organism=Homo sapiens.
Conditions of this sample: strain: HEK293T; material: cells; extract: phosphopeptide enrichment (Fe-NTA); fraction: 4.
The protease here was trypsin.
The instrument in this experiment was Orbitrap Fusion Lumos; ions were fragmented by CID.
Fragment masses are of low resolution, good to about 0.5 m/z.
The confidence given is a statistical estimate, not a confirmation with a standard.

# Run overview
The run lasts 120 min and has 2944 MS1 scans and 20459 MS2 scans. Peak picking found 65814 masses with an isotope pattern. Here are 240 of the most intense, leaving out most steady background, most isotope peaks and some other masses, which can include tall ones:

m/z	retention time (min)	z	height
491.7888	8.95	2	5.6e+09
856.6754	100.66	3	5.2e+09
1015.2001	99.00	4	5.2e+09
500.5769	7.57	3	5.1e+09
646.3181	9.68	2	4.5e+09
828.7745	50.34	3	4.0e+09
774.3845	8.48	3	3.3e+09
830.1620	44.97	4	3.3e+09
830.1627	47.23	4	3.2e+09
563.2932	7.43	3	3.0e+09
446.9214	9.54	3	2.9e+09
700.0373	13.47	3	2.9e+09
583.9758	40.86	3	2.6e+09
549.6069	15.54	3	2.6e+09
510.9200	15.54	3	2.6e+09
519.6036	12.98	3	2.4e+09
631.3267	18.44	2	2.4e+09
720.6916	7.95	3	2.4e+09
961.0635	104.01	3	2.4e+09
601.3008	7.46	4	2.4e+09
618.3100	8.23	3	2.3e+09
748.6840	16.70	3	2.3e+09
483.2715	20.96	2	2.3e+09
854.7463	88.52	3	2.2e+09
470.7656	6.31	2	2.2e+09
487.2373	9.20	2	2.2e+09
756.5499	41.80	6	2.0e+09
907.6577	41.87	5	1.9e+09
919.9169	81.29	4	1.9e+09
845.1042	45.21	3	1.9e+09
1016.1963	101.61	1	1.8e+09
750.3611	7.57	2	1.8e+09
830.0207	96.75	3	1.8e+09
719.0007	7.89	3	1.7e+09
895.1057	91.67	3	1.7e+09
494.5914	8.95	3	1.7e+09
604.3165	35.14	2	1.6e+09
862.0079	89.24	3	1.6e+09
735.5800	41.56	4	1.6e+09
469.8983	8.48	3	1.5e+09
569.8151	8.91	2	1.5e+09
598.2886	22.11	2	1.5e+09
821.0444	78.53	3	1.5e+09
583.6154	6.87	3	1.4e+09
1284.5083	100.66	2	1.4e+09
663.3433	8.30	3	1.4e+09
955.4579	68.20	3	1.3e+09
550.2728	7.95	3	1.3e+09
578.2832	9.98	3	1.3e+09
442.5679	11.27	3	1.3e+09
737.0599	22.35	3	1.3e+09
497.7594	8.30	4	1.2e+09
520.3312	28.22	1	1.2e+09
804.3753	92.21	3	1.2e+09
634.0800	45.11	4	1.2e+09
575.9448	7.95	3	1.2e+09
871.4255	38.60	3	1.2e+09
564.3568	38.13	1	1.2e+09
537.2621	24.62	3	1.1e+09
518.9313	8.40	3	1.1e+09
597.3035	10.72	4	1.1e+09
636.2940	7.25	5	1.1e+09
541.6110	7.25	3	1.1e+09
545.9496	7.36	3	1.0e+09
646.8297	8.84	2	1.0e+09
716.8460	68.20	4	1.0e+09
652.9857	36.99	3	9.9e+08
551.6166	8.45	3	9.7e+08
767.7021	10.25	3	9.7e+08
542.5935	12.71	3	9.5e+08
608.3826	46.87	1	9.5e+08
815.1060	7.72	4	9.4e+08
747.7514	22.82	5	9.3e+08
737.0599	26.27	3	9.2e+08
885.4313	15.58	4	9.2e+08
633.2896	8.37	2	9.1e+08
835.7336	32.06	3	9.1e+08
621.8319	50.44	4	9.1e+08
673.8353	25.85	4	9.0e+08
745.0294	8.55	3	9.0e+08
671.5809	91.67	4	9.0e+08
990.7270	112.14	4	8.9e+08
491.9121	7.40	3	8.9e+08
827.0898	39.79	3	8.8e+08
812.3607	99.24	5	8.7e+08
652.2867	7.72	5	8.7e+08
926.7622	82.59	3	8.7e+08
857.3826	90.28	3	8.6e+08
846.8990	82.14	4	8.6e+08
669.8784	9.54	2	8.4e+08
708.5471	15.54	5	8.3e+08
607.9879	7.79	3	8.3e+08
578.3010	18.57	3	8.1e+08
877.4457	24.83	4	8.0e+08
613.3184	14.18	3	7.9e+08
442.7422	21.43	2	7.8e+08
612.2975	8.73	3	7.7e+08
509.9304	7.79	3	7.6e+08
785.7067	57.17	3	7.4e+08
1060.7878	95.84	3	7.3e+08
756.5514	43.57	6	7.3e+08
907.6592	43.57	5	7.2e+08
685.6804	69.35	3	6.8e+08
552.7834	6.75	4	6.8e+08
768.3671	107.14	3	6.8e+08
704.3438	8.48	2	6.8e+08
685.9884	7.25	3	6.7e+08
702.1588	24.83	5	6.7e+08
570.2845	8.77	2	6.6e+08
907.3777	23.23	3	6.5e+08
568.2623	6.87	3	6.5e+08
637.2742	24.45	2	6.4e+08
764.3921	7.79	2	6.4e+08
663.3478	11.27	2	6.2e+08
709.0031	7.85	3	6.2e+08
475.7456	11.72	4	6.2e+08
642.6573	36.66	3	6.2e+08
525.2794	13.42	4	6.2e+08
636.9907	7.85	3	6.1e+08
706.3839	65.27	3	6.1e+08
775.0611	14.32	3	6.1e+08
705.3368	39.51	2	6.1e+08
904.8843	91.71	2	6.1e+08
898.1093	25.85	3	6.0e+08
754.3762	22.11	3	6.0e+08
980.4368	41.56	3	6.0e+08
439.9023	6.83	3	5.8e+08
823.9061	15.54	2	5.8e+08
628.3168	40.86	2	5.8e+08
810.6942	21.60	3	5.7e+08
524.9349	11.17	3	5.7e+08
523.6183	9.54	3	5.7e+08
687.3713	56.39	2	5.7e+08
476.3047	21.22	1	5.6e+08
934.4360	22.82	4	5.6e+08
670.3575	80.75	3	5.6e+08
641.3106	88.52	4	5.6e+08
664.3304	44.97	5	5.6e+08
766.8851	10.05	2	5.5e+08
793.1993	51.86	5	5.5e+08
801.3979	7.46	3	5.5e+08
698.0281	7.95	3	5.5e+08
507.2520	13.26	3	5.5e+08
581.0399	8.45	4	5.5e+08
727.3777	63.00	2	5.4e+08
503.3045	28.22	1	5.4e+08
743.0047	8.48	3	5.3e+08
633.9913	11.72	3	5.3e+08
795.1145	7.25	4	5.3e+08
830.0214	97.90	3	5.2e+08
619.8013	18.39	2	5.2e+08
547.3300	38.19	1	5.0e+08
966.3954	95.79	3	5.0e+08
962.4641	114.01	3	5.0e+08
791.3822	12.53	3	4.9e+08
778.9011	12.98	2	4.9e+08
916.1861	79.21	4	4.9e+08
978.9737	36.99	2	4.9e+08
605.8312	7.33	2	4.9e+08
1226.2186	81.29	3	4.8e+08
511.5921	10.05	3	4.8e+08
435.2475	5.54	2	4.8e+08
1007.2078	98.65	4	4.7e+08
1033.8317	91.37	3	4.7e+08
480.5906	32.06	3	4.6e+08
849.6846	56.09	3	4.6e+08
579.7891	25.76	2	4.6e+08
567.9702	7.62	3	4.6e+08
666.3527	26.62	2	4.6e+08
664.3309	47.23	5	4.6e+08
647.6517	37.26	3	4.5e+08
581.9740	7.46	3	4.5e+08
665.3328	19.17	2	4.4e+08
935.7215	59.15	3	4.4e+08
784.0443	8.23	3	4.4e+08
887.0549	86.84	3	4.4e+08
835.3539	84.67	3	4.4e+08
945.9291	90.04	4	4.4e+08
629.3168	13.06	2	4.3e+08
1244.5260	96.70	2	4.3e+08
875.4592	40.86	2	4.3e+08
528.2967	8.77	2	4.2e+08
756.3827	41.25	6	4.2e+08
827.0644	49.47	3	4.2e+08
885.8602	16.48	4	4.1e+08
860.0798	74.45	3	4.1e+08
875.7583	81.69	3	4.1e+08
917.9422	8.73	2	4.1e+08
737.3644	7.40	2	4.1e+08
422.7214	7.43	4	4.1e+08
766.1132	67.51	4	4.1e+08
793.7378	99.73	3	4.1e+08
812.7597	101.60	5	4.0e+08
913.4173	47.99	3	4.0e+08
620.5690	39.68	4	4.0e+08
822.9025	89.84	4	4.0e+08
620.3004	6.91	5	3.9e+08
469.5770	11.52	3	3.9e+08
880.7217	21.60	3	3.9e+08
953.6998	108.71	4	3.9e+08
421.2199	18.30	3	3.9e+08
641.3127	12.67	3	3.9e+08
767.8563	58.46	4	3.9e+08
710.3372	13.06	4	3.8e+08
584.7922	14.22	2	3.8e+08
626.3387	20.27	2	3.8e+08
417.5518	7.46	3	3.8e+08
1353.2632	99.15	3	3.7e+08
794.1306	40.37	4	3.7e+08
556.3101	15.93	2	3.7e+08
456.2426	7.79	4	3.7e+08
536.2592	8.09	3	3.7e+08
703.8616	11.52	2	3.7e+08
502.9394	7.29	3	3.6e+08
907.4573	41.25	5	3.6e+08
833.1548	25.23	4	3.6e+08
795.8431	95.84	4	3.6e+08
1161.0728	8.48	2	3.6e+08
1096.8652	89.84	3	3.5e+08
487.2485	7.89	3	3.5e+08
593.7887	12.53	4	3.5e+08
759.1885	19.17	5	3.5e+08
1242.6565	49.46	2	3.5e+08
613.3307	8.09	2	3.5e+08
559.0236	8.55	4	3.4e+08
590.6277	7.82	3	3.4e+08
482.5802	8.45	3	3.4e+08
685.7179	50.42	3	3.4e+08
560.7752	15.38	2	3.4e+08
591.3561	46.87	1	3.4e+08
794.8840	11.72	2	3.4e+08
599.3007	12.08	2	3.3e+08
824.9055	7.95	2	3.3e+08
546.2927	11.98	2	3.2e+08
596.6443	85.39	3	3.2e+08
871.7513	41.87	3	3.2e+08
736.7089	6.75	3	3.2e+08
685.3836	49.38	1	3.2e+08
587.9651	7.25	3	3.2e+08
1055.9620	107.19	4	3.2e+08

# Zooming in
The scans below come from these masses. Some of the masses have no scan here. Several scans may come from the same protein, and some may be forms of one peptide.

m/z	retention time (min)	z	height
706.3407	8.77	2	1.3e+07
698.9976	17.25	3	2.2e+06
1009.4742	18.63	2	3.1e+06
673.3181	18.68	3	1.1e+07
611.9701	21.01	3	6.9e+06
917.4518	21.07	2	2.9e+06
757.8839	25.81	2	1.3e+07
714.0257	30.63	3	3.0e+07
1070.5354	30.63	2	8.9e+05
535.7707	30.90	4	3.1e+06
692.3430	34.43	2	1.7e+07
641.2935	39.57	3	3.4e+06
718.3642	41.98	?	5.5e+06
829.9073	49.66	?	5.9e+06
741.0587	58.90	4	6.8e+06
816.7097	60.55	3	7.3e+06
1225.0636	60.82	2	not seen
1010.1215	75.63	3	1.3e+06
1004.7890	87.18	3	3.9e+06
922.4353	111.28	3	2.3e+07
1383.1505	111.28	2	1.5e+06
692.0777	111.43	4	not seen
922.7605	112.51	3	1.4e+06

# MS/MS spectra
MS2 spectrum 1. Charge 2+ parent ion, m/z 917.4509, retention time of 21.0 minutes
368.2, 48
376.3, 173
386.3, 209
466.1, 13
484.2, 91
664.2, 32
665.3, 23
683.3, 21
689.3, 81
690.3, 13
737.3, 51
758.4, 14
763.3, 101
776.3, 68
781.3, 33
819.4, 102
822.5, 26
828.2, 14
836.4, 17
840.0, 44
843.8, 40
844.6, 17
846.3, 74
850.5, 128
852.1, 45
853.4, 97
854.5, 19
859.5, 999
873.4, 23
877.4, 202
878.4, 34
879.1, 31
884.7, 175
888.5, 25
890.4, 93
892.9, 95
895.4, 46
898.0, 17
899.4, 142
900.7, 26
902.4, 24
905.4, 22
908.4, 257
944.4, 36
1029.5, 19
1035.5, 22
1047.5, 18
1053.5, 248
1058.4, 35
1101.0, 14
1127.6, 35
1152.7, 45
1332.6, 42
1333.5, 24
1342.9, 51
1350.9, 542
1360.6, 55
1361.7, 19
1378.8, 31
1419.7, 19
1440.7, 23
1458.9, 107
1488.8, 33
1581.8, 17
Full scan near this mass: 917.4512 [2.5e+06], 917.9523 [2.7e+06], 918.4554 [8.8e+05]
Best match: (tmt)-SS(ph)PTVYNSPTDK(tmt)
P(correct): 90%
Other candidates: (tmt)-S(ph)SPTVYNSPTDK(tmt) - 10%
From: Transmembrane protein 209 (TMEM209, Q96SK2)
Peak annotations (first sequence): y1 at 376.3 | y4 at 689.3 | y5 at 776.3 | y6 at 890.4 | y7 at 1053.5 | y8 at 1152.7 | y10 at 1350.9 | b2 at 484.2 | b5 at 781.3 | b6 at 944.4 | b7 at 1058.4 | b11 at 1458.9 | y6-NH3 at 873.4 | y7-H2O at 1035.5 | y10-H2O at 1332.6 | y11-H3PO4 at 1419.7 | b2-H3PO4 at 386.3 | b4-H2O at 664.2 | b5-H3PO4 at 683.3 | b5-H2O at 763.3 | b6-H3PO4 at 846.3 | b8-H3PO4 at 1047.5 | b8-H2O at 1127.6 | b11-H3PO4 at 1360.6 | b11-H2O at 1440.7 | p-H2O^2 at 908.4 | y4+i at 690.3 | y10-H2O+i at 1333.5 | b11-H3PO4+i at 1361.7

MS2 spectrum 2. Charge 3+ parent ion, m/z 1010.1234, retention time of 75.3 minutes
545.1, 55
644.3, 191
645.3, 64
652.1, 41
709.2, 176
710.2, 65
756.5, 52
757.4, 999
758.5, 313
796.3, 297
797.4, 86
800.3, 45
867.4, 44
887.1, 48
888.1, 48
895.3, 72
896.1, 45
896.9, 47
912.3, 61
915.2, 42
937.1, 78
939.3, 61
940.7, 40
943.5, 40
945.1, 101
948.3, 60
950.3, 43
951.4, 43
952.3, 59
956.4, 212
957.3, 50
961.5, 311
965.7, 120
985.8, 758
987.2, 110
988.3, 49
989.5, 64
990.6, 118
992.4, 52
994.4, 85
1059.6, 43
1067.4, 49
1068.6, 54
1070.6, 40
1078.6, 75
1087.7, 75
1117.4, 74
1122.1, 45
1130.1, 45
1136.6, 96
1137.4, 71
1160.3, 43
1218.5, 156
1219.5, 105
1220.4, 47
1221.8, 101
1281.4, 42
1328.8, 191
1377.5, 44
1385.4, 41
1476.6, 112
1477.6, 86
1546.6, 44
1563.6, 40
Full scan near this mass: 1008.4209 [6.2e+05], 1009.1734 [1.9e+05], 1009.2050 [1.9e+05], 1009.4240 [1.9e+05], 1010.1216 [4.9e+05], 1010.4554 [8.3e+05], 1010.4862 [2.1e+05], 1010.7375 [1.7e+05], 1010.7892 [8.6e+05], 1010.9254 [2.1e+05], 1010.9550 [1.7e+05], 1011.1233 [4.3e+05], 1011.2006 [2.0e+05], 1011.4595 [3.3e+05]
Best match: (tmt)-DSLVLPPTQSSSDSS(ph)PPEVSGPSSSQM(ox)
P(correct): 45%
Other candidates: (tmt)-DSLVLPPTQSS(ph)SDSSPPEVSGPSSSQM(ox) - 10%; (tmt)-DSLVLPPTQSSSDS(ph)SPPEVSGPSSSQM(ox) - 10%; (tmt)-DSLVLPPTQSSS(ph)DSSPPEVSGPSSSQM(ox) - 10%
From: Zinc finger CCCH domain-containing protein 11A (ZC3H11A, O75152) (or a close relative), if the peptide is right
Peak annotations (first sequence): y6 at 652.1 | y7 at 709.2 | y8 at 796.3 | y9 at 895.3 | y12 at 1218.5 | y13 at 1385.4 | b3 at 545.1 | b4 at 644.3 | b5 at 757.4 | b18^2 at 1067.4 | b15-H2O^2 at 896.9 | b17-H2O^2 or b17-NH3^2 at 994.4 | b4+i at 645.3 | y7+i at 710.2 | b5+i at 758.5 | y8+i at 797.4 | y12+i at 1219.5

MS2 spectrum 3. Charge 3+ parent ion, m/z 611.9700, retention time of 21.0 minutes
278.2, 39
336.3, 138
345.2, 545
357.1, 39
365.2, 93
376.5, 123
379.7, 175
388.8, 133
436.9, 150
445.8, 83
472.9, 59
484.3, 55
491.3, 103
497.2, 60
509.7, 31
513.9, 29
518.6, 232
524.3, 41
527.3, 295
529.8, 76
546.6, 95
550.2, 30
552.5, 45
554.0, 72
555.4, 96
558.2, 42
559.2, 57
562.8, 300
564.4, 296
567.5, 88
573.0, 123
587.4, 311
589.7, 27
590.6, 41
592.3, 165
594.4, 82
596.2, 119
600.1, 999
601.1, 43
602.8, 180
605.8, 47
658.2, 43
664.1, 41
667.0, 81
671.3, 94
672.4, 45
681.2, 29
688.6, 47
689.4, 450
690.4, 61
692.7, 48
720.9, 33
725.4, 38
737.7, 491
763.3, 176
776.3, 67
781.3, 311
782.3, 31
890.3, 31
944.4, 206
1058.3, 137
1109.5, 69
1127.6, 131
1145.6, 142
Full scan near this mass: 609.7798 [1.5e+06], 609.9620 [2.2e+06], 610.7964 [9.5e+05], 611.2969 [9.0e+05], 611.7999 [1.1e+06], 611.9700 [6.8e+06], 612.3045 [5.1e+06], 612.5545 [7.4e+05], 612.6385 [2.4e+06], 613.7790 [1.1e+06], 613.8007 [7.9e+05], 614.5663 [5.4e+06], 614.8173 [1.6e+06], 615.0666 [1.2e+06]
The same neutral mass as scan 1, in a different charge state and at about the same time. Recurring here: scan 1's b2, b5, b6, b7, y4, y5 and y6.
Best match: (tmt)-SS(ph)PTVYNSPTDK(tmt)
P(correct): 90%
Other candidates: (tmt)-S(ph)SPTVYNSPTDK(tmt) - 10%
From: Transmembrane protein 209 (TMEM209, Q96SK2)
Peak annotations (first sequence): y2 at 491.3 | y3 at 592.3 | y4 at 689.4 | y4^2 at 345.2 | y5 at 776.3 | y5^2 at 388.8 | y6 at 890.3 | y6^2 at 445.8 | y7^2 at 527.3 | b2 at 484.3 | b5 at 781.3 | b6 at 944.4 | b6^2 at 472.9 | b7 at 1058.3 | b7^2 at 529.8 | b8 at 1145.6 | y4-H2O at 671.3 | y6-H2O^2 at 436.9 | y10-H2O^2 at 667.0 | b5-H2O at 763.3 | b8-H3PO4^2 at 524.3 | b8-H2O^2 at 564.4 | b11-H2O^2 at 720.9 | b9-H3PO4^2 or b8^2 at 573.0 | y4+i at 690.4 | b5+i at 782.3

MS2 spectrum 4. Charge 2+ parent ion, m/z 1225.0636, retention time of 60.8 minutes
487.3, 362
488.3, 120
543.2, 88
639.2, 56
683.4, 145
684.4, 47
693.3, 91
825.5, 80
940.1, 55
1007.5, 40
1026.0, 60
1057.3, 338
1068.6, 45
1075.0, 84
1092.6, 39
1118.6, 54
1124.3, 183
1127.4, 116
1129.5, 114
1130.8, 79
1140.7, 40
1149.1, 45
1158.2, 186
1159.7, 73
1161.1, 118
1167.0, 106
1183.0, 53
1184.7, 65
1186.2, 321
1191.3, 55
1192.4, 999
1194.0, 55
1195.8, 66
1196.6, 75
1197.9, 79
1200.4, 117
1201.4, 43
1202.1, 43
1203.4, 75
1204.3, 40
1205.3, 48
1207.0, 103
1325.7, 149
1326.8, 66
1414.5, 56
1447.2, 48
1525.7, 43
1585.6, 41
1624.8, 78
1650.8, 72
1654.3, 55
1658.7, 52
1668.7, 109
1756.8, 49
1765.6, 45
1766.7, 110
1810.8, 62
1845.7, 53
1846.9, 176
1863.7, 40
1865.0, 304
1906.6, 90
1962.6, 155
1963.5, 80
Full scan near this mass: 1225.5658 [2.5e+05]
Best match: (tmt)-AADPVPSFDESS(ph)QDTSEK(tmt) with an M+1 precursor
P(correct): 35%
Other candidates: (tmt)-AADPVPSFDES(ph)SQDTSEK(tmt) with an M+1 precursor - 30%; (tmt)-AADPVPSFDES(ph)SQ(deam)DTSEK(tmt) - 20%; (tmt)-AADPVPSFDESSQDTS(ph)EK(tmt) with an M+1 precursor - 5%
From: ATPase family AAA domain-containing protein 5 (ATAD5, Q96QE3)
Peak annotations (first sequence): y4 at 693.3 | y12 at 1668.7 | y13 at 1765.6 | y14 at 1865.0 | b3 at 487.3 | b5 at 683.4 | b9 at 1129.5 | y8-H3PO4 at 1092.6 | y12-H2O at 1650.8 | y14-H2O at 1846.9 | b16-H3PO4 at 1845.7 | b3+i at 488.3 | b5+i at 684.4

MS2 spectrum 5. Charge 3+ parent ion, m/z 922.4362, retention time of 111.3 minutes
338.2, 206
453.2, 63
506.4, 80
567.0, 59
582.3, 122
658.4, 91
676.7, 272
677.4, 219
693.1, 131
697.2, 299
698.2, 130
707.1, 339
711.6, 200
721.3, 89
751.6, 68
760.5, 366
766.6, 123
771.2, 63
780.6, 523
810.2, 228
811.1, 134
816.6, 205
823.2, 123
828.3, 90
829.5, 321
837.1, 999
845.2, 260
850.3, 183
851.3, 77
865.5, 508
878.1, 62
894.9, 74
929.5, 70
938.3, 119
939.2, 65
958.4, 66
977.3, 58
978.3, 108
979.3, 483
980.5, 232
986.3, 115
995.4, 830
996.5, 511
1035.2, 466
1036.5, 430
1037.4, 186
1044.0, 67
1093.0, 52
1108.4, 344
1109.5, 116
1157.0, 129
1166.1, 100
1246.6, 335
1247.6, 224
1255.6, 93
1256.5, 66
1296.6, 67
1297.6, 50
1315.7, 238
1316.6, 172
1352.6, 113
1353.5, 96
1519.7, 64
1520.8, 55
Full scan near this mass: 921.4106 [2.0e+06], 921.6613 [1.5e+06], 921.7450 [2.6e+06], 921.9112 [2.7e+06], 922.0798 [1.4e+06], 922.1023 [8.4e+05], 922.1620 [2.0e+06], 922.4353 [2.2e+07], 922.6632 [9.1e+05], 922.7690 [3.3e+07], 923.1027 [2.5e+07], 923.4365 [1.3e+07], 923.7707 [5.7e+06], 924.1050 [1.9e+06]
Best match: (tmt)-YISQEEGPLS(ph)PFLGQLDEDYR
P(correct): 99%
Other candidates: n/a
From: Zinc finger protein 318 (ZNF318, Q5VUA4)
Peak annotations: y2 at 338.2 | y3 at 453.2 | y4 at 582.3 | y5 at 697.2 | y6 at 810.2 | y7 at 938.3 | y8 at 995.4 | y9 at 1108.4 | y10 at 1255.6 | y11 at 1352.6 | y11^2 at 676.7 | y12 at 1519.7 | y12^2 at 760.5 | y16^2 at 958.4 | b2 at 506.4 | b4 at 721.3 | b5 at 850.3 | b6 at 979.3 | b9 at 1246.6 | b12^2 at 829.5 | b16^2 at 1035.2 | b17^2 at 1093.0 | b18^2 at 1157.0 | y8-H2O at 977.3 | y12-H3PO4^2 at 711.6 | y15-H3PO4^2 at 845.2 | b10-H3PO4 at 1315.7 | b10-H3PO4^2 at 658.4 | b12-H3PO4^2 at 780.6 | b13-H3PO4^2 at 837.1 | b15-H3PO4^2 at 929.5 | b16-H3PO4^2 at 986.3 | b17-H3PO4^2 at 1044.0 | b10^2 or b11-H3PO4^2 at 707.1 | y14-H3PO4^2 or y13^2 at 816.6 | y14^2 or b14-H3PO4^2 at 865.5 | b15^2 or y8-NH3 at 978.3 | y5+i at 698.2 | y6+i at 811.1 | b5+i at 851.3 | y7+i at 939.2 | b6+i at 980.5 | y8+i at 996.5 | y9+i at 1109.5 | b9+i at 1247.6 | y10+i at 1256.5 | b10-H3PO4+i at 1316.6 | y11+i at 1353.5 | y12+i at 1520.8

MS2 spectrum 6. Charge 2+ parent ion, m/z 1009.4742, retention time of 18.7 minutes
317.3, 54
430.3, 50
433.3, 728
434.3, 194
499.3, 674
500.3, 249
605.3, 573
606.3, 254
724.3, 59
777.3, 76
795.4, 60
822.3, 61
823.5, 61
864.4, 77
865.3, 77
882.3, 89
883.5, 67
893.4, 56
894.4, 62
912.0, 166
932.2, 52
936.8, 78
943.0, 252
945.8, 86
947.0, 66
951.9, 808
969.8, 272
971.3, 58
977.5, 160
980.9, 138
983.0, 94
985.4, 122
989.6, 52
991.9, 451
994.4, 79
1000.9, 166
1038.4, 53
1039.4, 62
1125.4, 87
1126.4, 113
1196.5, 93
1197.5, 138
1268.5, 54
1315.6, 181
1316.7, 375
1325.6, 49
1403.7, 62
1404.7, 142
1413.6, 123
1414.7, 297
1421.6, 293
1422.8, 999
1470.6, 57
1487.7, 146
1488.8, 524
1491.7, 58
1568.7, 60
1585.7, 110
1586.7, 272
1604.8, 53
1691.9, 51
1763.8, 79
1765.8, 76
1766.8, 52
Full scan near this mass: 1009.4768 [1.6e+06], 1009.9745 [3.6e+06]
Best match: (tmt)-SLS(ph)PGAASSSSGDGDGK(tmt)
P(correct): 98%
Other candidates: n/a
From: Zinc finger protein AEBP2 (AEBP2, Q6ZN18)
Peak annotations: y2 at 433.3 | y4 at 605.3 | y6 at 777.3 | y7 at 864.4 | y9 at 1038.4 | y10 at 1125.4 | y11 at 1196.5 | y14 at 1421.6 | b1 at 317.3 | b2 at 430.3 | b6 at 822.3 | b7 at 893.4 | b13 at 1413.6 | b14 at 1470.6 | b15 at 1585.7 | y14-H2O at 1403.7 | y14-NH3 at 1404.7 | b3-H3PO4 at 499.3 | b6-H3PO4 at 724.3 | b7-H3PO4 at 795.4 | b13-H3PO4 at 1315.6 | b15-H3PO4 at 1487.7 | b15-NH3 at 1568.7 | a9 at 1039.4 | y2+i at 434.3 | b3-H3PO4+i at 500.3 | y4+i at 606.3

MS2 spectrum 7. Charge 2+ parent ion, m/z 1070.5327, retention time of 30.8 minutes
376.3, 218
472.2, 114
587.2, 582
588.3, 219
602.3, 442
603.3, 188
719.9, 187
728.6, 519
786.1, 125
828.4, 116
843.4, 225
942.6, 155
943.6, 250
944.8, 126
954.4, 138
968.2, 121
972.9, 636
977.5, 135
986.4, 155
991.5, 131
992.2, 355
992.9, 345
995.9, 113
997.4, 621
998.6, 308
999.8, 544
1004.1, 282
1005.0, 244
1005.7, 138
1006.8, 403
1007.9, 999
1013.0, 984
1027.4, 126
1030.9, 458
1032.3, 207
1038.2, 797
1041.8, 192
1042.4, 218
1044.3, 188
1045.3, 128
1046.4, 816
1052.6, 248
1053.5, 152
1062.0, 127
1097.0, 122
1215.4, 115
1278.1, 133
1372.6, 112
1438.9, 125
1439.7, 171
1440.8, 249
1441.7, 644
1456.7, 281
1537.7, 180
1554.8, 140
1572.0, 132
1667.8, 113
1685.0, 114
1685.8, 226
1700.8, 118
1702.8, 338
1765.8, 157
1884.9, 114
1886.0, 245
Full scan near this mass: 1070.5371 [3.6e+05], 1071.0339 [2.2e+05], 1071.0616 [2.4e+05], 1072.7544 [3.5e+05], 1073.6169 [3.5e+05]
Best match: (tmt)-LEDQLSEGRNS(ph)PEK(tmt)
P(correct): 85%
Other candidates: n/a
From: Zinc finger protein 318 (ZNF318, Q5VUA4)
Peak annotations: y1 at 376.3 | y3 at 602.3 | b2 at 472.2 | b3 at 587.2 | b5 at 828.4 | b7 at 1044.3 | y11-H3PO4^2 at 728.6 | y12-H3PO4^2 at 786.1 | b7-NH3 at 1027.4 | b11-H3PO4 at 1440.8 | b12-H3PO4 at 1537.7 | b3+i at 588.3 | y3+i at 603.3 | b7+i at 1045.3

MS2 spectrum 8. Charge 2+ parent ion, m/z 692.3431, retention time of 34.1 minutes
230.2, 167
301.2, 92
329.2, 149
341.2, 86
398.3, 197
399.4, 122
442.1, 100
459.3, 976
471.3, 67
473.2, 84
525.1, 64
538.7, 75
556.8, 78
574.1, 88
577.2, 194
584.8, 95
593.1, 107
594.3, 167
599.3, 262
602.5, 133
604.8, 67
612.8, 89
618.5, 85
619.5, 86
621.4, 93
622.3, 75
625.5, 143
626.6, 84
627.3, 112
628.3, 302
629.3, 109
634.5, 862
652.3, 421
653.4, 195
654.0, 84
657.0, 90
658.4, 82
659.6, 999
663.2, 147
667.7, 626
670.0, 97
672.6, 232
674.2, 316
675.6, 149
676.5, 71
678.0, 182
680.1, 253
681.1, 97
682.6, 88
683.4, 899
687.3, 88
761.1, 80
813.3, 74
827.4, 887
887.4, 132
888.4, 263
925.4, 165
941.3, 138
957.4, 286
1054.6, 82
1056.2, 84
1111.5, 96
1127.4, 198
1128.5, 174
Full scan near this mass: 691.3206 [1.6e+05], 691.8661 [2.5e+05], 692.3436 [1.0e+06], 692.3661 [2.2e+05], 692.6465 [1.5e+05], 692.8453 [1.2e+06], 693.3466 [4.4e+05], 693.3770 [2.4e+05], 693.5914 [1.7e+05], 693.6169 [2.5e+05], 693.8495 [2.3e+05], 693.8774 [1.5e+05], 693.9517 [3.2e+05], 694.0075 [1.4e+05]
Best match: (tmt)-VGSGS(ph)LDNLGR
P(correct): 90%
Other candidates: (tmt)-VGS(ph)GSLDNLGR - 5%
From: Liprin-alpha-1 (PPFIA1, Q13136)
Peak annotations (first sequence): y4 at 459.3 | y5 at 574.1 | y6 at 687.3 | b1 at 329.2 | b3 at 473.2 | b7 at 925.4 | y8-H3PO4 at 813.3 | y10-H3PO4 at 957.4 | b5-H3PO4 at 599.3 | b7-H3PO4 at 827.4 | b9-H3PO4 at 1054.6 | b10-H3PO4 at 1111.5 | a1 at 301.2 | p-H2O^2 at 683.4

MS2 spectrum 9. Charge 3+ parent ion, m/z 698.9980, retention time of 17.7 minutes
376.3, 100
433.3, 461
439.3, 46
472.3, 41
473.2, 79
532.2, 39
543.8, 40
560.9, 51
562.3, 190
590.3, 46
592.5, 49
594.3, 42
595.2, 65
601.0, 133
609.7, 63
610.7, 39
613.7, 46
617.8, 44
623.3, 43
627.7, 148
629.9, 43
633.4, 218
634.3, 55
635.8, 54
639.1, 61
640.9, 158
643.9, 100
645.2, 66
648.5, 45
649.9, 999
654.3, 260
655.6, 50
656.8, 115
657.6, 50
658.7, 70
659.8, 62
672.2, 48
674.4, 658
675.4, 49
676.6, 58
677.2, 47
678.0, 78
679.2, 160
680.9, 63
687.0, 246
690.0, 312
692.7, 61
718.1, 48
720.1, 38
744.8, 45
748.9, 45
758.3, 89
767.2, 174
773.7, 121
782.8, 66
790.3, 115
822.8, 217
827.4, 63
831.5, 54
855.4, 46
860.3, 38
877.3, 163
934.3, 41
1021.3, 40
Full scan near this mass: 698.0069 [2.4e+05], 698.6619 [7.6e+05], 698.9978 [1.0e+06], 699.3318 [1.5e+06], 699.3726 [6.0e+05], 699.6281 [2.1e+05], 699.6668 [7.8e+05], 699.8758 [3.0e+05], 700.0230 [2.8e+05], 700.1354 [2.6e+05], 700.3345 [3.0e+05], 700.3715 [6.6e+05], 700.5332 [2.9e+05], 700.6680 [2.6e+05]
Best match: (tmt)-ASTTSLSGSDS(ph)ETEGK(tmt)
P(correct): 40%
Other candidates: (tmt)-ASTTSLSGSDSET(ph)EGK(tmt) - 35%; (tmt)-ASTTSLSGS(ph)DSETEGK(tmt) - 25%
From: Cap-specific mRNA (nucleoside-2'-O-)-methyltransferase 1 (CMTR1, Q8N1G2)
Peak annotations (first sequence): y1 at 376.3 | y2 at 433.3 | y3 at 562.3 | y9^2 at 609.7 | b4 at 590.3 | b5 at 677.2 | b6 at 790.3 | b7 at 877.3 | b8 at 934.3 | b13^2 at 767.2 | y8-H3PO4^2 at 532.2 | b13-H2O^2 at 758.3 | b14-H2O^2 at 822.8

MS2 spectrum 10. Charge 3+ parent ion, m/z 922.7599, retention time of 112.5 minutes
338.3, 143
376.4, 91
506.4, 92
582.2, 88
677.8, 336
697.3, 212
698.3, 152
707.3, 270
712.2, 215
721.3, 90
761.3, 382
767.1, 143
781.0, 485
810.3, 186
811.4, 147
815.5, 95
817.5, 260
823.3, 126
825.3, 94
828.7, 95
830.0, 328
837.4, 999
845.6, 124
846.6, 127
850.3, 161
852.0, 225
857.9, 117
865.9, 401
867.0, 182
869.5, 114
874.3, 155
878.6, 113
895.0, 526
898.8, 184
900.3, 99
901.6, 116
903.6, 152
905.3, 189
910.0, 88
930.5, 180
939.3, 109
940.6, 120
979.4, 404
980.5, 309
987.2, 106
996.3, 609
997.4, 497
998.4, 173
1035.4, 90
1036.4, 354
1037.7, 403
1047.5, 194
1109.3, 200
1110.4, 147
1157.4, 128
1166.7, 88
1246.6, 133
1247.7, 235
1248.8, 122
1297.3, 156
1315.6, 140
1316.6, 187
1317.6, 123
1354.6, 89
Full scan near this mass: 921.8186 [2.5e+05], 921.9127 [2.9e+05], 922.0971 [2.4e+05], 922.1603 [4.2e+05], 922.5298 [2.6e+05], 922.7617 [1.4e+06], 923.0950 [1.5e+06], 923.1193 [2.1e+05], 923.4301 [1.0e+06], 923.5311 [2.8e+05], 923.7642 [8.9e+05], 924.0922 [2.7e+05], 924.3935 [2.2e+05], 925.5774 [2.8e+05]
Compared with scan 5, this peptide measures about 0.97 Da heavier. The peaks in common include scan 5's b4, b5, b6, b9, b16^2, y4, y5 and y6.
Best match: (tmt)-YISQEEGPLS(ph)PFLGQ(deam)LDEDYR
P(correct): 90%
Other candidates: n/a
From: Zinc finger protein 318 (ZNF318, Q5VUA4)
Peak annotations: y4 at 582.2 | y5 at 697.3 | y6 at 810.3 | y7 at 939.3 | y8 at 996.3 | y9 at 1109.3 | y11^2 at 677.8 | y12^2 at 761.3 | y13^2 at 817.5 | y14^2 at 865.9 | b4 at 721.3 | b5 at 850.3 | b6 at 979.4 | b7 at 1036.4 | b9 at 1246.6 | b10^2 at 707.3 | b16^2 at 1035.4 | y15-H3PO4^2 at 845.6 | y16-H3PO4^2 at 910.0 | b10-H3PO4 at 1315.6 | b13-H3PO4^2 at 837.4 | b20-H3PO4^2 at 1247.7 | b6+i at 980.5 | y9+i at 1110.4

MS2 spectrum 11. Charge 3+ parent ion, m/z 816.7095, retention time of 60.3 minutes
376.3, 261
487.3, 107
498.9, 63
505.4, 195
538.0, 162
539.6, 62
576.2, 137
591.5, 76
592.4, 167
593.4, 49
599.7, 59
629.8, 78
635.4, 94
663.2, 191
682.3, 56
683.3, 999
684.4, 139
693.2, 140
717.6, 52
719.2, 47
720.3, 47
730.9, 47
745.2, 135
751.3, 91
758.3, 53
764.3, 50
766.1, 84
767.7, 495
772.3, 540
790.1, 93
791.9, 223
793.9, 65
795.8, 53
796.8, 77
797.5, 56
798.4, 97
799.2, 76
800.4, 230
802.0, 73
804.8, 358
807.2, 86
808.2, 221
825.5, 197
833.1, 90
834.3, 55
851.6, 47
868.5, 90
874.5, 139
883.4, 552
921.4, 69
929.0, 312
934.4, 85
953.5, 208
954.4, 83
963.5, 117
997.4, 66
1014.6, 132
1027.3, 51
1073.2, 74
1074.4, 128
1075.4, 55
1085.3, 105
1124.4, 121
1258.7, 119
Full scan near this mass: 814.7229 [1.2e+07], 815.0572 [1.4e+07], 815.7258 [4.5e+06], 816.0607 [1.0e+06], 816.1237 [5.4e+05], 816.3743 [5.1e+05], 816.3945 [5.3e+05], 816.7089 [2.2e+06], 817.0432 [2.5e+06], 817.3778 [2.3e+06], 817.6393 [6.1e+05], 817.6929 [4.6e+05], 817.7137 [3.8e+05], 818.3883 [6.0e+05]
Best match: (tmt)-AADPVPSFDESS(ph)QDTSEK(tmt)
P(correct): 60%
Other candidates: (tmt)-AADPVPSFDES(ph)SQDTSEK(tmt) - 40%
From: ATPase family AAA domain-containing protein 5 (ATAD5, Q96QE3)
Peak annotations (first sequence): y1 at 376.3 | y2 at 505.4 | y3 at 592.4 | y13^2 at 883.4 | y17^2 at 1074.4 | b3 at 487.3 | b5 at 683.3 | b8 at 1014.6 | b10 at 1258.7 | b10^2 at 629.8 | b15^2 at 929.0 | y13-H2O^2 at 874.5 | b13-H3PO4^2 at 772.3 | b16-H2O^2 at 963.5 | y3+i at 593.4 | b5+i at 684.4

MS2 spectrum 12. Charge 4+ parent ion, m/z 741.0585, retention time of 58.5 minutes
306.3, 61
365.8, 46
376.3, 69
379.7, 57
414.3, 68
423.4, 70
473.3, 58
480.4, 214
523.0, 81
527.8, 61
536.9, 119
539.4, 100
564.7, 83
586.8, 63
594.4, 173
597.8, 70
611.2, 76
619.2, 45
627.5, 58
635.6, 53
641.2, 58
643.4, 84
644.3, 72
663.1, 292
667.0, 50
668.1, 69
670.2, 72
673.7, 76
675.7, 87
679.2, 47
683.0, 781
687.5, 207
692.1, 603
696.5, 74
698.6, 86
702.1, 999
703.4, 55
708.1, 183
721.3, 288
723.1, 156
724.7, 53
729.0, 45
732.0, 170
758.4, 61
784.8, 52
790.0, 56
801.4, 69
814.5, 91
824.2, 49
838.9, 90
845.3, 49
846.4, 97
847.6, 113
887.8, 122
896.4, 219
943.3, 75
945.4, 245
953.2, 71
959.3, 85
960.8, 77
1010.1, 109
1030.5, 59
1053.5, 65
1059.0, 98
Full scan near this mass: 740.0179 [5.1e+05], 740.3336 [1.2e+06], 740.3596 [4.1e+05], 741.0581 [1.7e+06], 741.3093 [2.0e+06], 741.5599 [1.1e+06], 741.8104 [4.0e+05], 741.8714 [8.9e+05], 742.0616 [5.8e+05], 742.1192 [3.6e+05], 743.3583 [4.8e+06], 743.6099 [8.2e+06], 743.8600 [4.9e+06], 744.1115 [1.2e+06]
Best match: (tmt)-HEDFSGGIDFK(tmt)GS(ph)SDDEEES(ph)R
P(correct): 40%
Other candidates: (tmt)-HEDFSGGIDFK(tmt)GSS(ph)DDEEES(ph)R - 40%; (tmt)-HEDFSGGIDFK(tmt)GS(ph)S(ph)DDEEESR - 20%
From: ATPase family AAA domain-containing protein 5 (ATAD5, Q96QE3)
Peak annotations (first sequence): y11^2 at 814.5 | y12^2 at 887.8 | y13^2 at 945.4 | y15^2 at 1030.5 | y15^3 at 687.5 | y16^2 at 1059.0 | b3 at 611.2 | b4 at 758.4 | b5 at 845.3 | b8^2 at 536.9 | b9^2 at 594.4 | b11^2 at 846.4 | b11^3 at 564.7 | y12-H3PO4^2 at 838.9 | y13-H3PO4^2 at 896.4 | y16-H3PO4^2 at 1010.1 | y17-H3PO4^2 at 1053.5 | b7^2 or y7^2 at 480.4 | y7 or b7 at 959.3

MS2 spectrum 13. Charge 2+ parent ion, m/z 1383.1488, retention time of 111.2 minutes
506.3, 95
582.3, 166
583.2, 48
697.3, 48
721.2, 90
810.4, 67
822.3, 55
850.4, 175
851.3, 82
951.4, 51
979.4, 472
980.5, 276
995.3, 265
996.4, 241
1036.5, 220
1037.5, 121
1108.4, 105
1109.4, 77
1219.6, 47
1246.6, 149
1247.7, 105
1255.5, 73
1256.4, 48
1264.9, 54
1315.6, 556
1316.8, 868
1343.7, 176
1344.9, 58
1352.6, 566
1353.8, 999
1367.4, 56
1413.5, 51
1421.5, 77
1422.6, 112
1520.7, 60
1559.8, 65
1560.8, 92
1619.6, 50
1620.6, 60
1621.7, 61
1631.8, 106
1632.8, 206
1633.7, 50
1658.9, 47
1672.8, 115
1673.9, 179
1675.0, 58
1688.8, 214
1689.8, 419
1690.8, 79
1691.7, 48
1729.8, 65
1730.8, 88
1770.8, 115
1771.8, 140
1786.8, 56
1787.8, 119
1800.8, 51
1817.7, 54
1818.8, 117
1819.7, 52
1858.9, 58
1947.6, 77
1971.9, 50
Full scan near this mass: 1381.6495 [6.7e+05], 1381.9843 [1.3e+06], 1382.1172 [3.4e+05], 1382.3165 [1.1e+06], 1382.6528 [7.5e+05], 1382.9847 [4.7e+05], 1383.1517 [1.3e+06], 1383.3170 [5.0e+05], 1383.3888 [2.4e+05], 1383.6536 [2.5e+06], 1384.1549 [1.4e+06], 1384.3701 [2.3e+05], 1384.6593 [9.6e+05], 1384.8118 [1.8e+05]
The same neutral mass as scan 5, at another charge and at about the same time. Recurring here: scan 5's b9, y4, y5, y6, y8, y9, y10 and y11.
Best match: (tmt)-YISQEEGPLS(ph)PFLGQLDEDYR
P(correct): 99%
Other candidates: n/a
From: Zinc finger protein 318 (ZNF318, Q5VUA4)
Peak annotations: y4 at 582.3 | y5 at 697.3 | y6 at 810.4 | y8 at 995.3 | y9 at 1108.4 | y10 at 1255.5 | y11 at 1352.6 | y13 at 1632.8 | y15 at 1786.8 | b2 at 506.3 | b4 at 721.2 | b5 at 850.4 | b6 at 979.4 | b7 at 1036.5 | b9 at 1246.6 | b10 at 1413.5 | b13 at 1770.8 | y12-H3PO4 at 1421.5 | y14-H3PO4 at 1631.8 | y15-H3PO4 at 1688.8 | y16-H3PO4 at 1817.7 | b10-H3PO4 at 1315.6 | b12-H3PO4 at 1559.8 | b13-H3PO4 at 1672.8 | a5 at 822.3 | a6 at 951.4 | y4+i at 583.2 | b5+i at 851.3 | b6+i at 980.5 | b7+i at 1037.5 | y9+i at 1109.4 | b9+i at 1247.7 | y10+i at 1256.4 | y13+i at 1633.7 | b13+i at 1771.8

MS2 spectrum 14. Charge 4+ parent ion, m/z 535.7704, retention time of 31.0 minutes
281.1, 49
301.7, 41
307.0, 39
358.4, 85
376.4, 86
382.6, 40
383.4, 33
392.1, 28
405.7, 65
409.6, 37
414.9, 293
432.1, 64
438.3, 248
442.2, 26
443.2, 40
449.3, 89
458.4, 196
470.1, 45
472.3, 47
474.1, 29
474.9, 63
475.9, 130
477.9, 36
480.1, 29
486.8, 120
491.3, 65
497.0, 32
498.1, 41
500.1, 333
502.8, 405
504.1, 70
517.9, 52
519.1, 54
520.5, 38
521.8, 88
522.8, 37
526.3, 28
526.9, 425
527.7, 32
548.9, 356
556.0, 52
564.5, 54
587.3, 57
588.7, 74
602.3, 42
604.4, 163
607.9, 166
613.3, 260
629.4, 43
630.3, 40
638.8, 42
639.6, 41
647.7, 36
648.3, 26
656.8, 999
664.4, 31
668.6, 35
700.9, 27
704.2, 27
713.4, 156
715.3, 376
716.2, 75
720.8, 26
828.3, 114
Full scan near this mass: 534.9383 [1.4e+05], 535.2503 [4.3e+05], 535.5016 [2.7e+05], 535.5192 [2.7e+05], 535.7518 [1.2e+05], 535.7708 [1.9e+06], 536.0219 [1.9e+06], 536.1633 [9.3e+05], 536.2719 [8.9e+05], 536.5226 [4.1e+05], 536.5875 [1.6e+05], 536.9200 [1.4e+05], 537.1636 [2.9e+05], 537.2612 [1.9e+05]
The same neutral mass as scan 7, at another charge and at about the same time. Recurring here: scan 7's b2, b3, b5, y1 and y3.
Best match: (tmt)-LEDQLSEGRNS(ph)PEK(tmt)
P(correct): 99%
Other candidates: n/a
From: Zinc finger protein 318 (ZNF318, Q5VUA4)
Peak annotations: y1 at 376.4 | y3 at 602.3 | y7^2 at 548.9 | y8^2 at 613.3 | y9^2 at 656.8 | y9^3 at 438.3 | y10^2 at 713.4 | y10^3 at 475.9 | b2 at 472.3 | b3 at 587.3 | b4 at 715.3 | b5 at 828.3 | b5^2 at 414.9 | b6^2 at 458.4 | y7-H3PO4^2 at 500.1 | y8-H2O^2 at 604.4 | y9-H3PO4^2 at 607.9 | b11-H3PO4^2 at 720.8 | b4+i at 716.2

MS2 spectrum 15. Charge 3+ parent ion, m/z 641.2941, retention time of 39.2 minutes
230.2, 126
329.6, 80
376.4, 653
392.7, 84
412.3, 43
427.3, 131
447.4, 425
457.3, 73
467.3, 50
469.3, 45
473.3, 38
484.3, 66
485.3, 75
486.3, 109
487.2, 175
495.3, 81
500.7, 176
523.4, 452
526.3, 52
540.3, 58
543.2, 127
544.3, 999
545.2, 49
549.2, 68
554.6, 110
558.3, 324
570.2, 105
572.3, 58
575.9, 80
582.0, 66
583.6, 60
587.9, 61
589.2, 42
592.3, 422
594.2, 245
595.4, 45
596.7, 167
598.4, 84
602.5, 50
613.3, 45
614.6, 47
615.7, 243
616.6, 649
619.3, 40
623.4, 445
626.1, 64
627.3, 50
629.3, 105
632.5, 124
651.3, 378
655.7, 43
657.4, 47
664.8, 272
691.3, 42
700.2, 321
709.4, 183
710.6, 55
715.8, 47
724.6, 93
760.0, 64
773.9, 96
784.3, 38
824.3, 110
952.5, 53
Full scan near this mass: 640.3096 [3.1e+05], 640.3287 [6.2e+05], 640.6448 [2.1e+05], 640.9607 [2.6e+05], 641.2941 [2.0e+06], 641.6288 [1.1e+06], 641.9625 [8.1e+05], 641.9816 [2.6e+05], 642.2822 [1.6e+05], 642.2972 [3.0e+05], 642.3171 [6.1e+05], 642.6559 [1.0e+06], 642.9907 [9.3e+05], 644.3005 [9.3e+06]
Best match: (tmt)-QHSSDS(ph)FDDAFK(tmt)
P(correct): 90%
Other candidates: (tmt)-QHSS(ph)DSFDDAFK(tmt) - 5%
From: Cap-specific mRNA (nucleoside-2'-O-)-methyltransferase 1 (CMTR1, Q8N1G2)
Peak annotations (first sequence): y1 at 376.4 | y2 at 523.4 | y3 at 594.2 | y4 at 709.4 | y5 at 824.3 | y6^2 at 486.3 | y7^2 at 570.2 | b2 at 495.3 | b5 at 784.3 | b5^2 at 392.7 | b9^2 at 664.8 | b10^2 at 700.2 | b6-H3PO4^2 at 427.3 | b7-H3PO4^2 at 500.7 | b8-H3PO4^2 at 558.3 | b8-H2O^2 at 598.4 | b9-H3PO4^2 at 615.7 | b10-H3PO4^2 or b4-H2O at 651.3 | b11^2 or y11-H2O^2 at 773.9 | y3+i at 595.4

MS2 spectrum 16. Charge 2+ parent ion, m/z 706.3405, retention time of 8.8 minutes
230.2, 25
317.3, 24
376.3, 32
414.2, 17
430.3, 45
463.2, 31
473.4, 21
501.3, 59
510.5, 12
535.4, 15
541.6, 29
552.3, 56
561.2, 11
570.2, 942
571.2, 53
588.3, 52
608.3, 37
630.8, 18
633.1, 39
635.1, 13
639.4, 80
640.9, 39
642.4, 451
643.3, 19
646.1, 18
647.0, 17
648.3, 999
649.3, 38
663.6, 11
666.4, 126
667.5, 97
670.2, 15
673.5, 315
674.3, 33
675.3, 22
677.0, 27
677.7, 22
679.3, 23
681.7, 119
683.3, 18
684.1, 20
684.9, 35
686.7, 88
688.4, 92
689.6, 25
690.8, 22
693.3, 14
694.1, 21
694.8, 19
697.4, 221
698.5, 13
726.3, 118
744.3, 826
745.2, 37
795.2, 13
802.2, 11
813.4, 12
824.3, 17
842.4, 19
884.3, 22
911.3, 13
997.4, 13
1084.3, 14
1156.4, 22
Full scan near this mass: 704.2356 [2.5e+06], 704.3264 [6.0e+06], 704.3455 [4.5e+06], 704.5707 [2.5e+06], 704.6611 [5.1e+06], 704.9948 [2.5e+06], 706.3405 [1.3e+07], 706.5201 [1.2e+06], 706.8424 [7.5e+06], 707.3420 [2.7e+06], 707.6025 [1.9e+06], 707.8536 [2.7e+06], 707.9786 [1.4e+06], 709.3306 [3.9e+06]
Best match: (tmt)-SLASSS(ph)PPGSGR
P(correct): 98%
Other candidates: n/a
From: Liprin-alpha-1 (PPFIA1, Q13136)
Peak annotations: y4 at 376.3 | y6 at 570.2 | b1 at 317.3 | b2 at 430.3 | b3 at 501.3 | b4 at 588.3 | y6-H2O at 552.3 | y7-H3PO4 at 639.4 | y8-H3PO4 at 726.3 | y9-H3PO4 at 813.4 | y10-H3PO4 at 884.3 | y11-H3PO4 at 997.4 | b6-H3PO4 at 744.3 | p-H2O^2 at 697.4 | y6+i at 571.2 | b6-H3PO4+i at 745.2

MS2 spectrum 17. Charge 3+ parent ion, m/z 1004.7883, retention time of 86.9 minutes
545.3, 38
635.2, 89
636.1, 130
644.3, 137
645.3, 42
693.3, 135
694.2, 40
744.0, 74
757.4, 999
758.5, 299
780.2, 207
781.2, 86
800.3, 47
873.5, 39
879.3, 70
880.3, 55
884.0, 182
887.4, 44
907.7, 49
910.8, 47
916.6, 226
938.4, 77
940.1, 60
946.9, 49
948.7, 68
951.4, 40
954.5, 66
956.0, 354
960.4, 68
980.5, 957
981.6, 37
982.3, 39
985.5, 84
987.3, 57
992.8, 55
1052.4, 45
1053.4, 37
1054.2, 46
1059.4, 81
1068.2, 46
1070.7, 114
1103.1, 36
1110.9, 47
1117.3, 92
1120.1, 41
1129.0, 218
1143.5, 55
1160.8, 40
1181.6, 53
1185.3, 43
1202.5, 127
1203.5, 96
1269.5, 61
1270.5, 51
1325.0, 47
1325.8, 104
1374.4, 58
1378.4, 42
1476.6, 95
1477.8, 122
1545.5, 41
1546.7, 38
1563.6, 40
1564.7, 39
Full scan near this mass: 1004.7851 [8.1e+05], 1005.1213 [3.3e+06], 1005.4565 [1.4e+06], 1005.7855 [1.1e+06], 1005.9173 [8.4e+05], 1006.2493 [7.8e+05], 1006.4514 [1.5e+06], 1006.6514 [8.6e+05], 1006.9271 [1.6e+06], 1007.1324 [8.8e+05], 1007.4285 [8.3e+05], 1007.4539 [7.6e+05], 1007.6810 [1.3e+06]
Best match: (tmt)-DSLVLPPTQSSSDSS(ph)PPEVSGPSSSQM
P(correct): 50%
Other candidates: (tmt)-DSLVLPPTQSSSDS(ph)SPPEVSGPSSSQM - 10%; (tmt)-DSLVLPPTQSSS(ph)DSSPPEVSGPSSSQM - 10%; (tmt)-DSLVLPPTQSS(ph)SDSSPPEVSGPSSSQM - 10%
From: Zinc finger CCCH domain-containing protein 11A (ZC3H11A, O75152) (or a close relative), if the peptide is right
Peak annotations (first sequence): y6 at 636.1 | y7 at 693.3 | y8 at 780.2 | y9 at 879.3 | y12 at 1202.5 | b3 at 545.3 | b4 at 644.3 | b5 at 757.4 | b7 at 951.4 | b8 at 1052.4 | b19^2 at 1117.3 | b19-H3PO4^2 at 1068.2 | b4+i at 645.3 | y7+i at 694.2 | b5+i at 758.5 | y8+i at 781.2 | b8+i at 1053.4 | y12+i at 1203.5

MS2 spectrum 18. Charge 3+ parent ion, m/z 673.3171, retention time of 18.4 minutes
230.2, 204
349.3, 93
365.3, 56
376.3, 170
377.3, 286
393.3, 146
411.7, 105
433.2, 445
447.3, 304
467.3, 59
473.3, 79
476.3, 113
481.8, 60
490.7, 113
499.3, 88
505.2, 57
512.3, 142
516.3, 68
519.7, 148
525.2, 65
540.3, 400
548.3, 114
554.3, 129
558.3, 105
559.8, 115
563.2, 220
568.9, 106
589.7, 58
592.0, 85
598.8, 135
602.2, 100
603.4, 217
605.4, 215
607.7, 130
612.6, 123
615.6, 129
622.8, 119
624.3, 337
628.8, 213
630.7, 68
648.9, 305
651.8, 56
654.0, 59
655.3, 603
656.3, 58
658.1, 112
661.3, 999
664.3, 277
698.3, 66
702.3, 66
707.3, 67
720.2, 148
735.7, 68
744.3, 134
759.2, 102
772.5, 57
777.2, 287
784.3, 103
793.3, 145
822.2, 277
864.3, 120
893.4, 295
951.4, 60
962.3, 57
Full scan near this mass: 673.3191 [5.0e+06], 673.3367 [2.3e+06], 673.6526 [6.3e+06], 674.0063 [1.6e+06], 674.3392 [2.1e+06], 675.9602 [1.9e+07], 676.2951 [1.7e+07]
Same neutral mass as scan 6, in a different charge state and at about the same time. The peaks in common include that scan's b6, b7, y2, y6 and y7.
Best match: (tmt)-SLS(ph)PGAASSSSGDGDGK(tmt)
P(correct): 90%
Other candidates: (tmt)-S(ph)LSPGAASSSSGDGDGK(tmt) - 10%
From: Zinc finger protein AEBP2 (AEBP2, Q6ZN18)
Peak annotations (first sequence): y2 at 433.2 | y3 at 548.3 | y5 at 720.2 | y6 at 777.2 | y7 at 864.3 | y8 at 951.4 | y8^2 at 476.3 | y9^2 at 519.7 | y10^2 at 563.2 | y11^2 at 598.8 | b6 at 822.2 | b7 at 893.4 | b7^2 at 447.3 | b8^2 at 490.7 | b13^2 at 707.3 | b14^2 at 735.7 | b15^2 at 793.3 | y8-H2O^2 at 467.3 | y11-H2O^2 at 589.7 | b8-H2O at 962.3 | b8-H2O^2 at 481.8 | b9-H2O^2 at 525.2 | b13-H2O^2 at 698.3 | b15-H3PO4^2 at 744.3 | b15-H2O^2 at 784.3

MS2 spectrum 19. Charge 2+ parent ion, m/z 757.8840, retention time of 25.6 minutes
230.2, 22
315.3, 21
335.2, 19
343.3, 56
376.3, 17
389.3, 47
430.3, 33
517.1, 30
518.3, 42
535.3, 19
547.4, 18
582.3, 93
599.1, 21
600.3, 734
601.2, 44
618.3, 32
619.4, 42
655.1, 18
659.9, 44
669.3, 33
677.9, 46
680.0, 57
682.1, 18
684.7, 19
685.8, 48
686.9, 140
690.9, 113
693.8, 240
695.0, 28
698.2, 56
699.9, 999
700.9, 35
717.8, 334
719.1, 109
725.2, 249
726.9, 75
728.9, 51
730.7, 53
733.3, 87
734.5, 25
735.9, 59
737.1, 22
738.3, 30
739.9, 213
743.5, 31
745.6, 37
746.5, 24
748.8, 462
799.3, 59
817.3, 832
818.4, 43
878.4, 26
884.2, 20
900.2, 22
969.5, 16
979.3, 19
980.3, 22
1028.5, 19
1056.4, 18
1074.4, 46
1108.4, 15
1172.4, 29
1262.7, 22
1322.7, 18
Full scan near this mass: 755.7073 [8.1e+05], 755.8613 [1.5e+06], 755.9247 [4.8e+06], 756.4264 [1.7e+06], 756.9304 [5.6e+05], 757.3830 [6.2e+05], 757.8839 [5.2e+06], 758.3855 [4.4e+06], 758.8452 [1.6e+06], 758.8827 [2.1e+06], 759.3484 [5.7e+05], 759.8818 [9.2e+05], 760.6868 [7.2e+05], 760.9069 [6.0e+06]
Best match: (tmt)-ISST(ph)PTTETIR
P(correct): 95%
Other candidates: n/a
From: ATPase family AAA domain-containing protein 5 (ATAD5, Q96QE3)
Peak annotations: y3 at 389.3 | y4 at 518.3 | y5 at 619.4 | y7 at 817.3 | y10 at 1172.4 | b1 at 343.3 | b2 at 430.3 | b3 at 517.1 | b4 at 698.2 | y7-H2O at 799.3 | y10-H3PO4 at 1074.4 | b4-H3PO4 at 600.3 | b6-H2O at 878.4 | b8-H3PO4 at 1028.5 | a1 at 315.3 | p-H2O^2 at 748.8 | y7+i at 818.4

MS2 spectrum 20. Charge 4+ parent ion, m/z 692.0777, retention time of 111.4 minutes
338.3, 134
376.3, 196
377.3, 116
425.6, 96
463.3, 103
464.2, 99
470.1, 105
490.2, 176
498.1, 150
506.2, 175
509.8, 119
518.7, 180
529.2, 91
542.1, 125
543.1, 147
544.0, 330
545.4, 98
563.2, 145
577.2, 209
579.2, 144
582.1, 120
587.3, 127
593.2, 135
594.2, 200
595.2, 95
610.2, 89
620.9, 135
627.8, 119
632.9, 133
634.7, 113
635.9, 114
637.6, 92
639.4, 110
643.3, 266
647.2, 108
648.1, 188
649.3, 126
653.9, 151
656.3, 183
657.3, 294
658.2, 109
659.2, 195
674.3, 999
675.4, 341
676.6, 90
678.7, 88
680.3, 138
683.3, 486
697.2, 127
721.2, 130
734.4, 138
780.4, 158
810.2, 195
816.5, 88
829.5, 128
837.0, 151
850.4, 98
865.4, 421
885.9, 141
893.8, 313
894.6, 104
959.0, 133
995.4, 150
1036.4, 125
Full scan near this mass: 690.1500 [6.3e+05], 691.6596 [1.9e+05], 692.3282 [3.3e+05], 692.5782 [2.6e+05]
Same neutral mass as scan 13, at another charge and at about the same time. The peaks in common include scan 13's b2, b5, b7, y4, y5, y6 and y8.
Best match: (tmt)-YISQEEGPLS(ph)PFLGQLDEDYR
P(correct): 99%
Other candidates: n/a
From: Zinc finger protein 318 (ZNF318, Q5VUA4)
Peak annotations: y2 at 338.3 | y4 at 582.1 | y5 at 697.2 | y6 at 810.2 | y8 at 995.4 | y15^2 at 893.8 | b2 at 506.2 | b3 at 593.2 | b5 at 850.4 | b7 at 1036.4 | b12^2 at 829.5 | b13^2 at 885.9 | b12-H3PO4^2 at 780.4 | b13-H3PO4^2 at 837.0 | y14^2 or b14-H3PO4^2 at 865.4

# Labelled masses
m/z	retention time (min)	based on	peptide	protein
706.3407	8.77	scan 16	(tmt)-SLASSS(ph)PPGSGR	PPFIA1
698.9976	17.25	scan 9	(tmt)-ASTTSLSGSDS(ph)ETEGK(tmt) (site uncertain)	CMTR1
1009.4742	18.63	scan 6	(tmt)-SLS(ph)PGAASSSSGDGDGK(tmt)	AEBP2
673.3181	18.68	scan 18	(tmt)-SLS(ph)PGAASSSSGDGDGK(tmt) (site uncertain)	AEBP2
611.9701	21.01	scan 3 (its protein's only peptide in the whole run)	(tmt)-SS(ph)PTVYNSPTDK(tmt) (site uncertain)	TMEM209 (rests on one peptide)
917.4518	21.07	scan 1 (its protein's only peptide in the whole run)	(tmt)-SS(ph)PTVYNSPTDK(tmt) (site uncertain)	TMEM209 (rests on one peptide)
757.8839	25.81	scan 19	(tmt)-ISST(ph)PTTETIR	ATAD5
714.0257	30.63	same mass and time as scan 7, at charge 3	(tmt)-LEDQLSEGRNS(ph)PEK(tmt)	ZNF318
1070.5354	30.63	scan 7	(tmt)-LEDQLSEGRNS(ph)PEK(tmt)	ZNF318
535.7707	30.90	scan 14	(tmt)-LEDQLSEGRNS(ph)PEK(tmt)	ZNF318
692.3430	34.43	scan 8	(tmt)-VGSGS(ph)LDNLGR (site uncertain)	PPFIA1
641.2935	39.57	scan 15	(tmt)-QHSSDS(ph)FDDAFK(tmt) (site uncertain)	CMTR1
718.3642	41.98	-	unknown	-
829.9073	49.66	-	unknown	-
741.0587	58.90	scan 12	(tmt)-HEDFSGGIDFK(tmt)GS(ph)SDDEEES(ph)R (site uncertain)	ATAD5
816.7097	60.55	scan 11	(tmt)-AADPVPSFDESS(ph)QDTSEK(tmt) (site uncertain)	ATAD5
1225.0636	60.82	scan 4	(tmt)-AADPVPSFDESS(ph)QDTSEK(tmt) with an M+1 precursor (modification uncertain)	ATAD5
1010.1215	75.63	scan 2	(tmt)-DSLVLPPTQSSSDSS(ph)PPEVSGPSSSQM(ox) (only a guess)	ZC3H11A (or a close relative), if the peptide is right
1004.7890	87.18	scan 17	(tmt)-DSLVLPPTQSSSDSS(ph)PPEVSGPSSSQM (only a guess)	ZC3H11A (or a close relative), if the peptide is right
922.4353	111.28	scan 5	(tmt)-YISQEEGPLS(ph)PFLGQLDEDYR	ZNF318
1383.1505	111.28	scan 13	(tmt)-YISQEEGPLS(ph)PFLGQLDEDYR	ZNF318
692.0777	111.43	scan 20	(tmt)-YISQEEGPLS(ph)PFLGQLDEDYR	ZNF318
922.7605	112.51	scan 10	(tmt)-YISQEEGPLS(ph)PFLGQ(deam)LDEDYR	ZNF318

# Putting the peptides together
- Scans 4, 11, 12 and 19: 3 peptides of ATPase family AAA domain-containing protein 5 (ATAD5, Q96QE3). These scans cover residues 600-610, 806-823 and 1103-1123 of its 1844 residues.
- Scans 5, 7, 10, 13, 14 and 20: 2 peptides of Zinc finger protein 318 (ZNF318, Q5VUA4). These scans cover residues 205-225 and 1233-1246 of its 2279 residues.
- Scans 8 and 16: 2 peptides of Liprin-alpha-1 (PPFIA1, Q13136). These scans cover residues 664-674 and 688-699 of its 1202 residues.
- Scans 9 and 15: 2 peptides of Cap-specific mRNA (nucleoside-2'-O-)-methyltransferase 1 (CMTR1, Q8N1G2). These scans cover residues 45-72 of its 835 residues.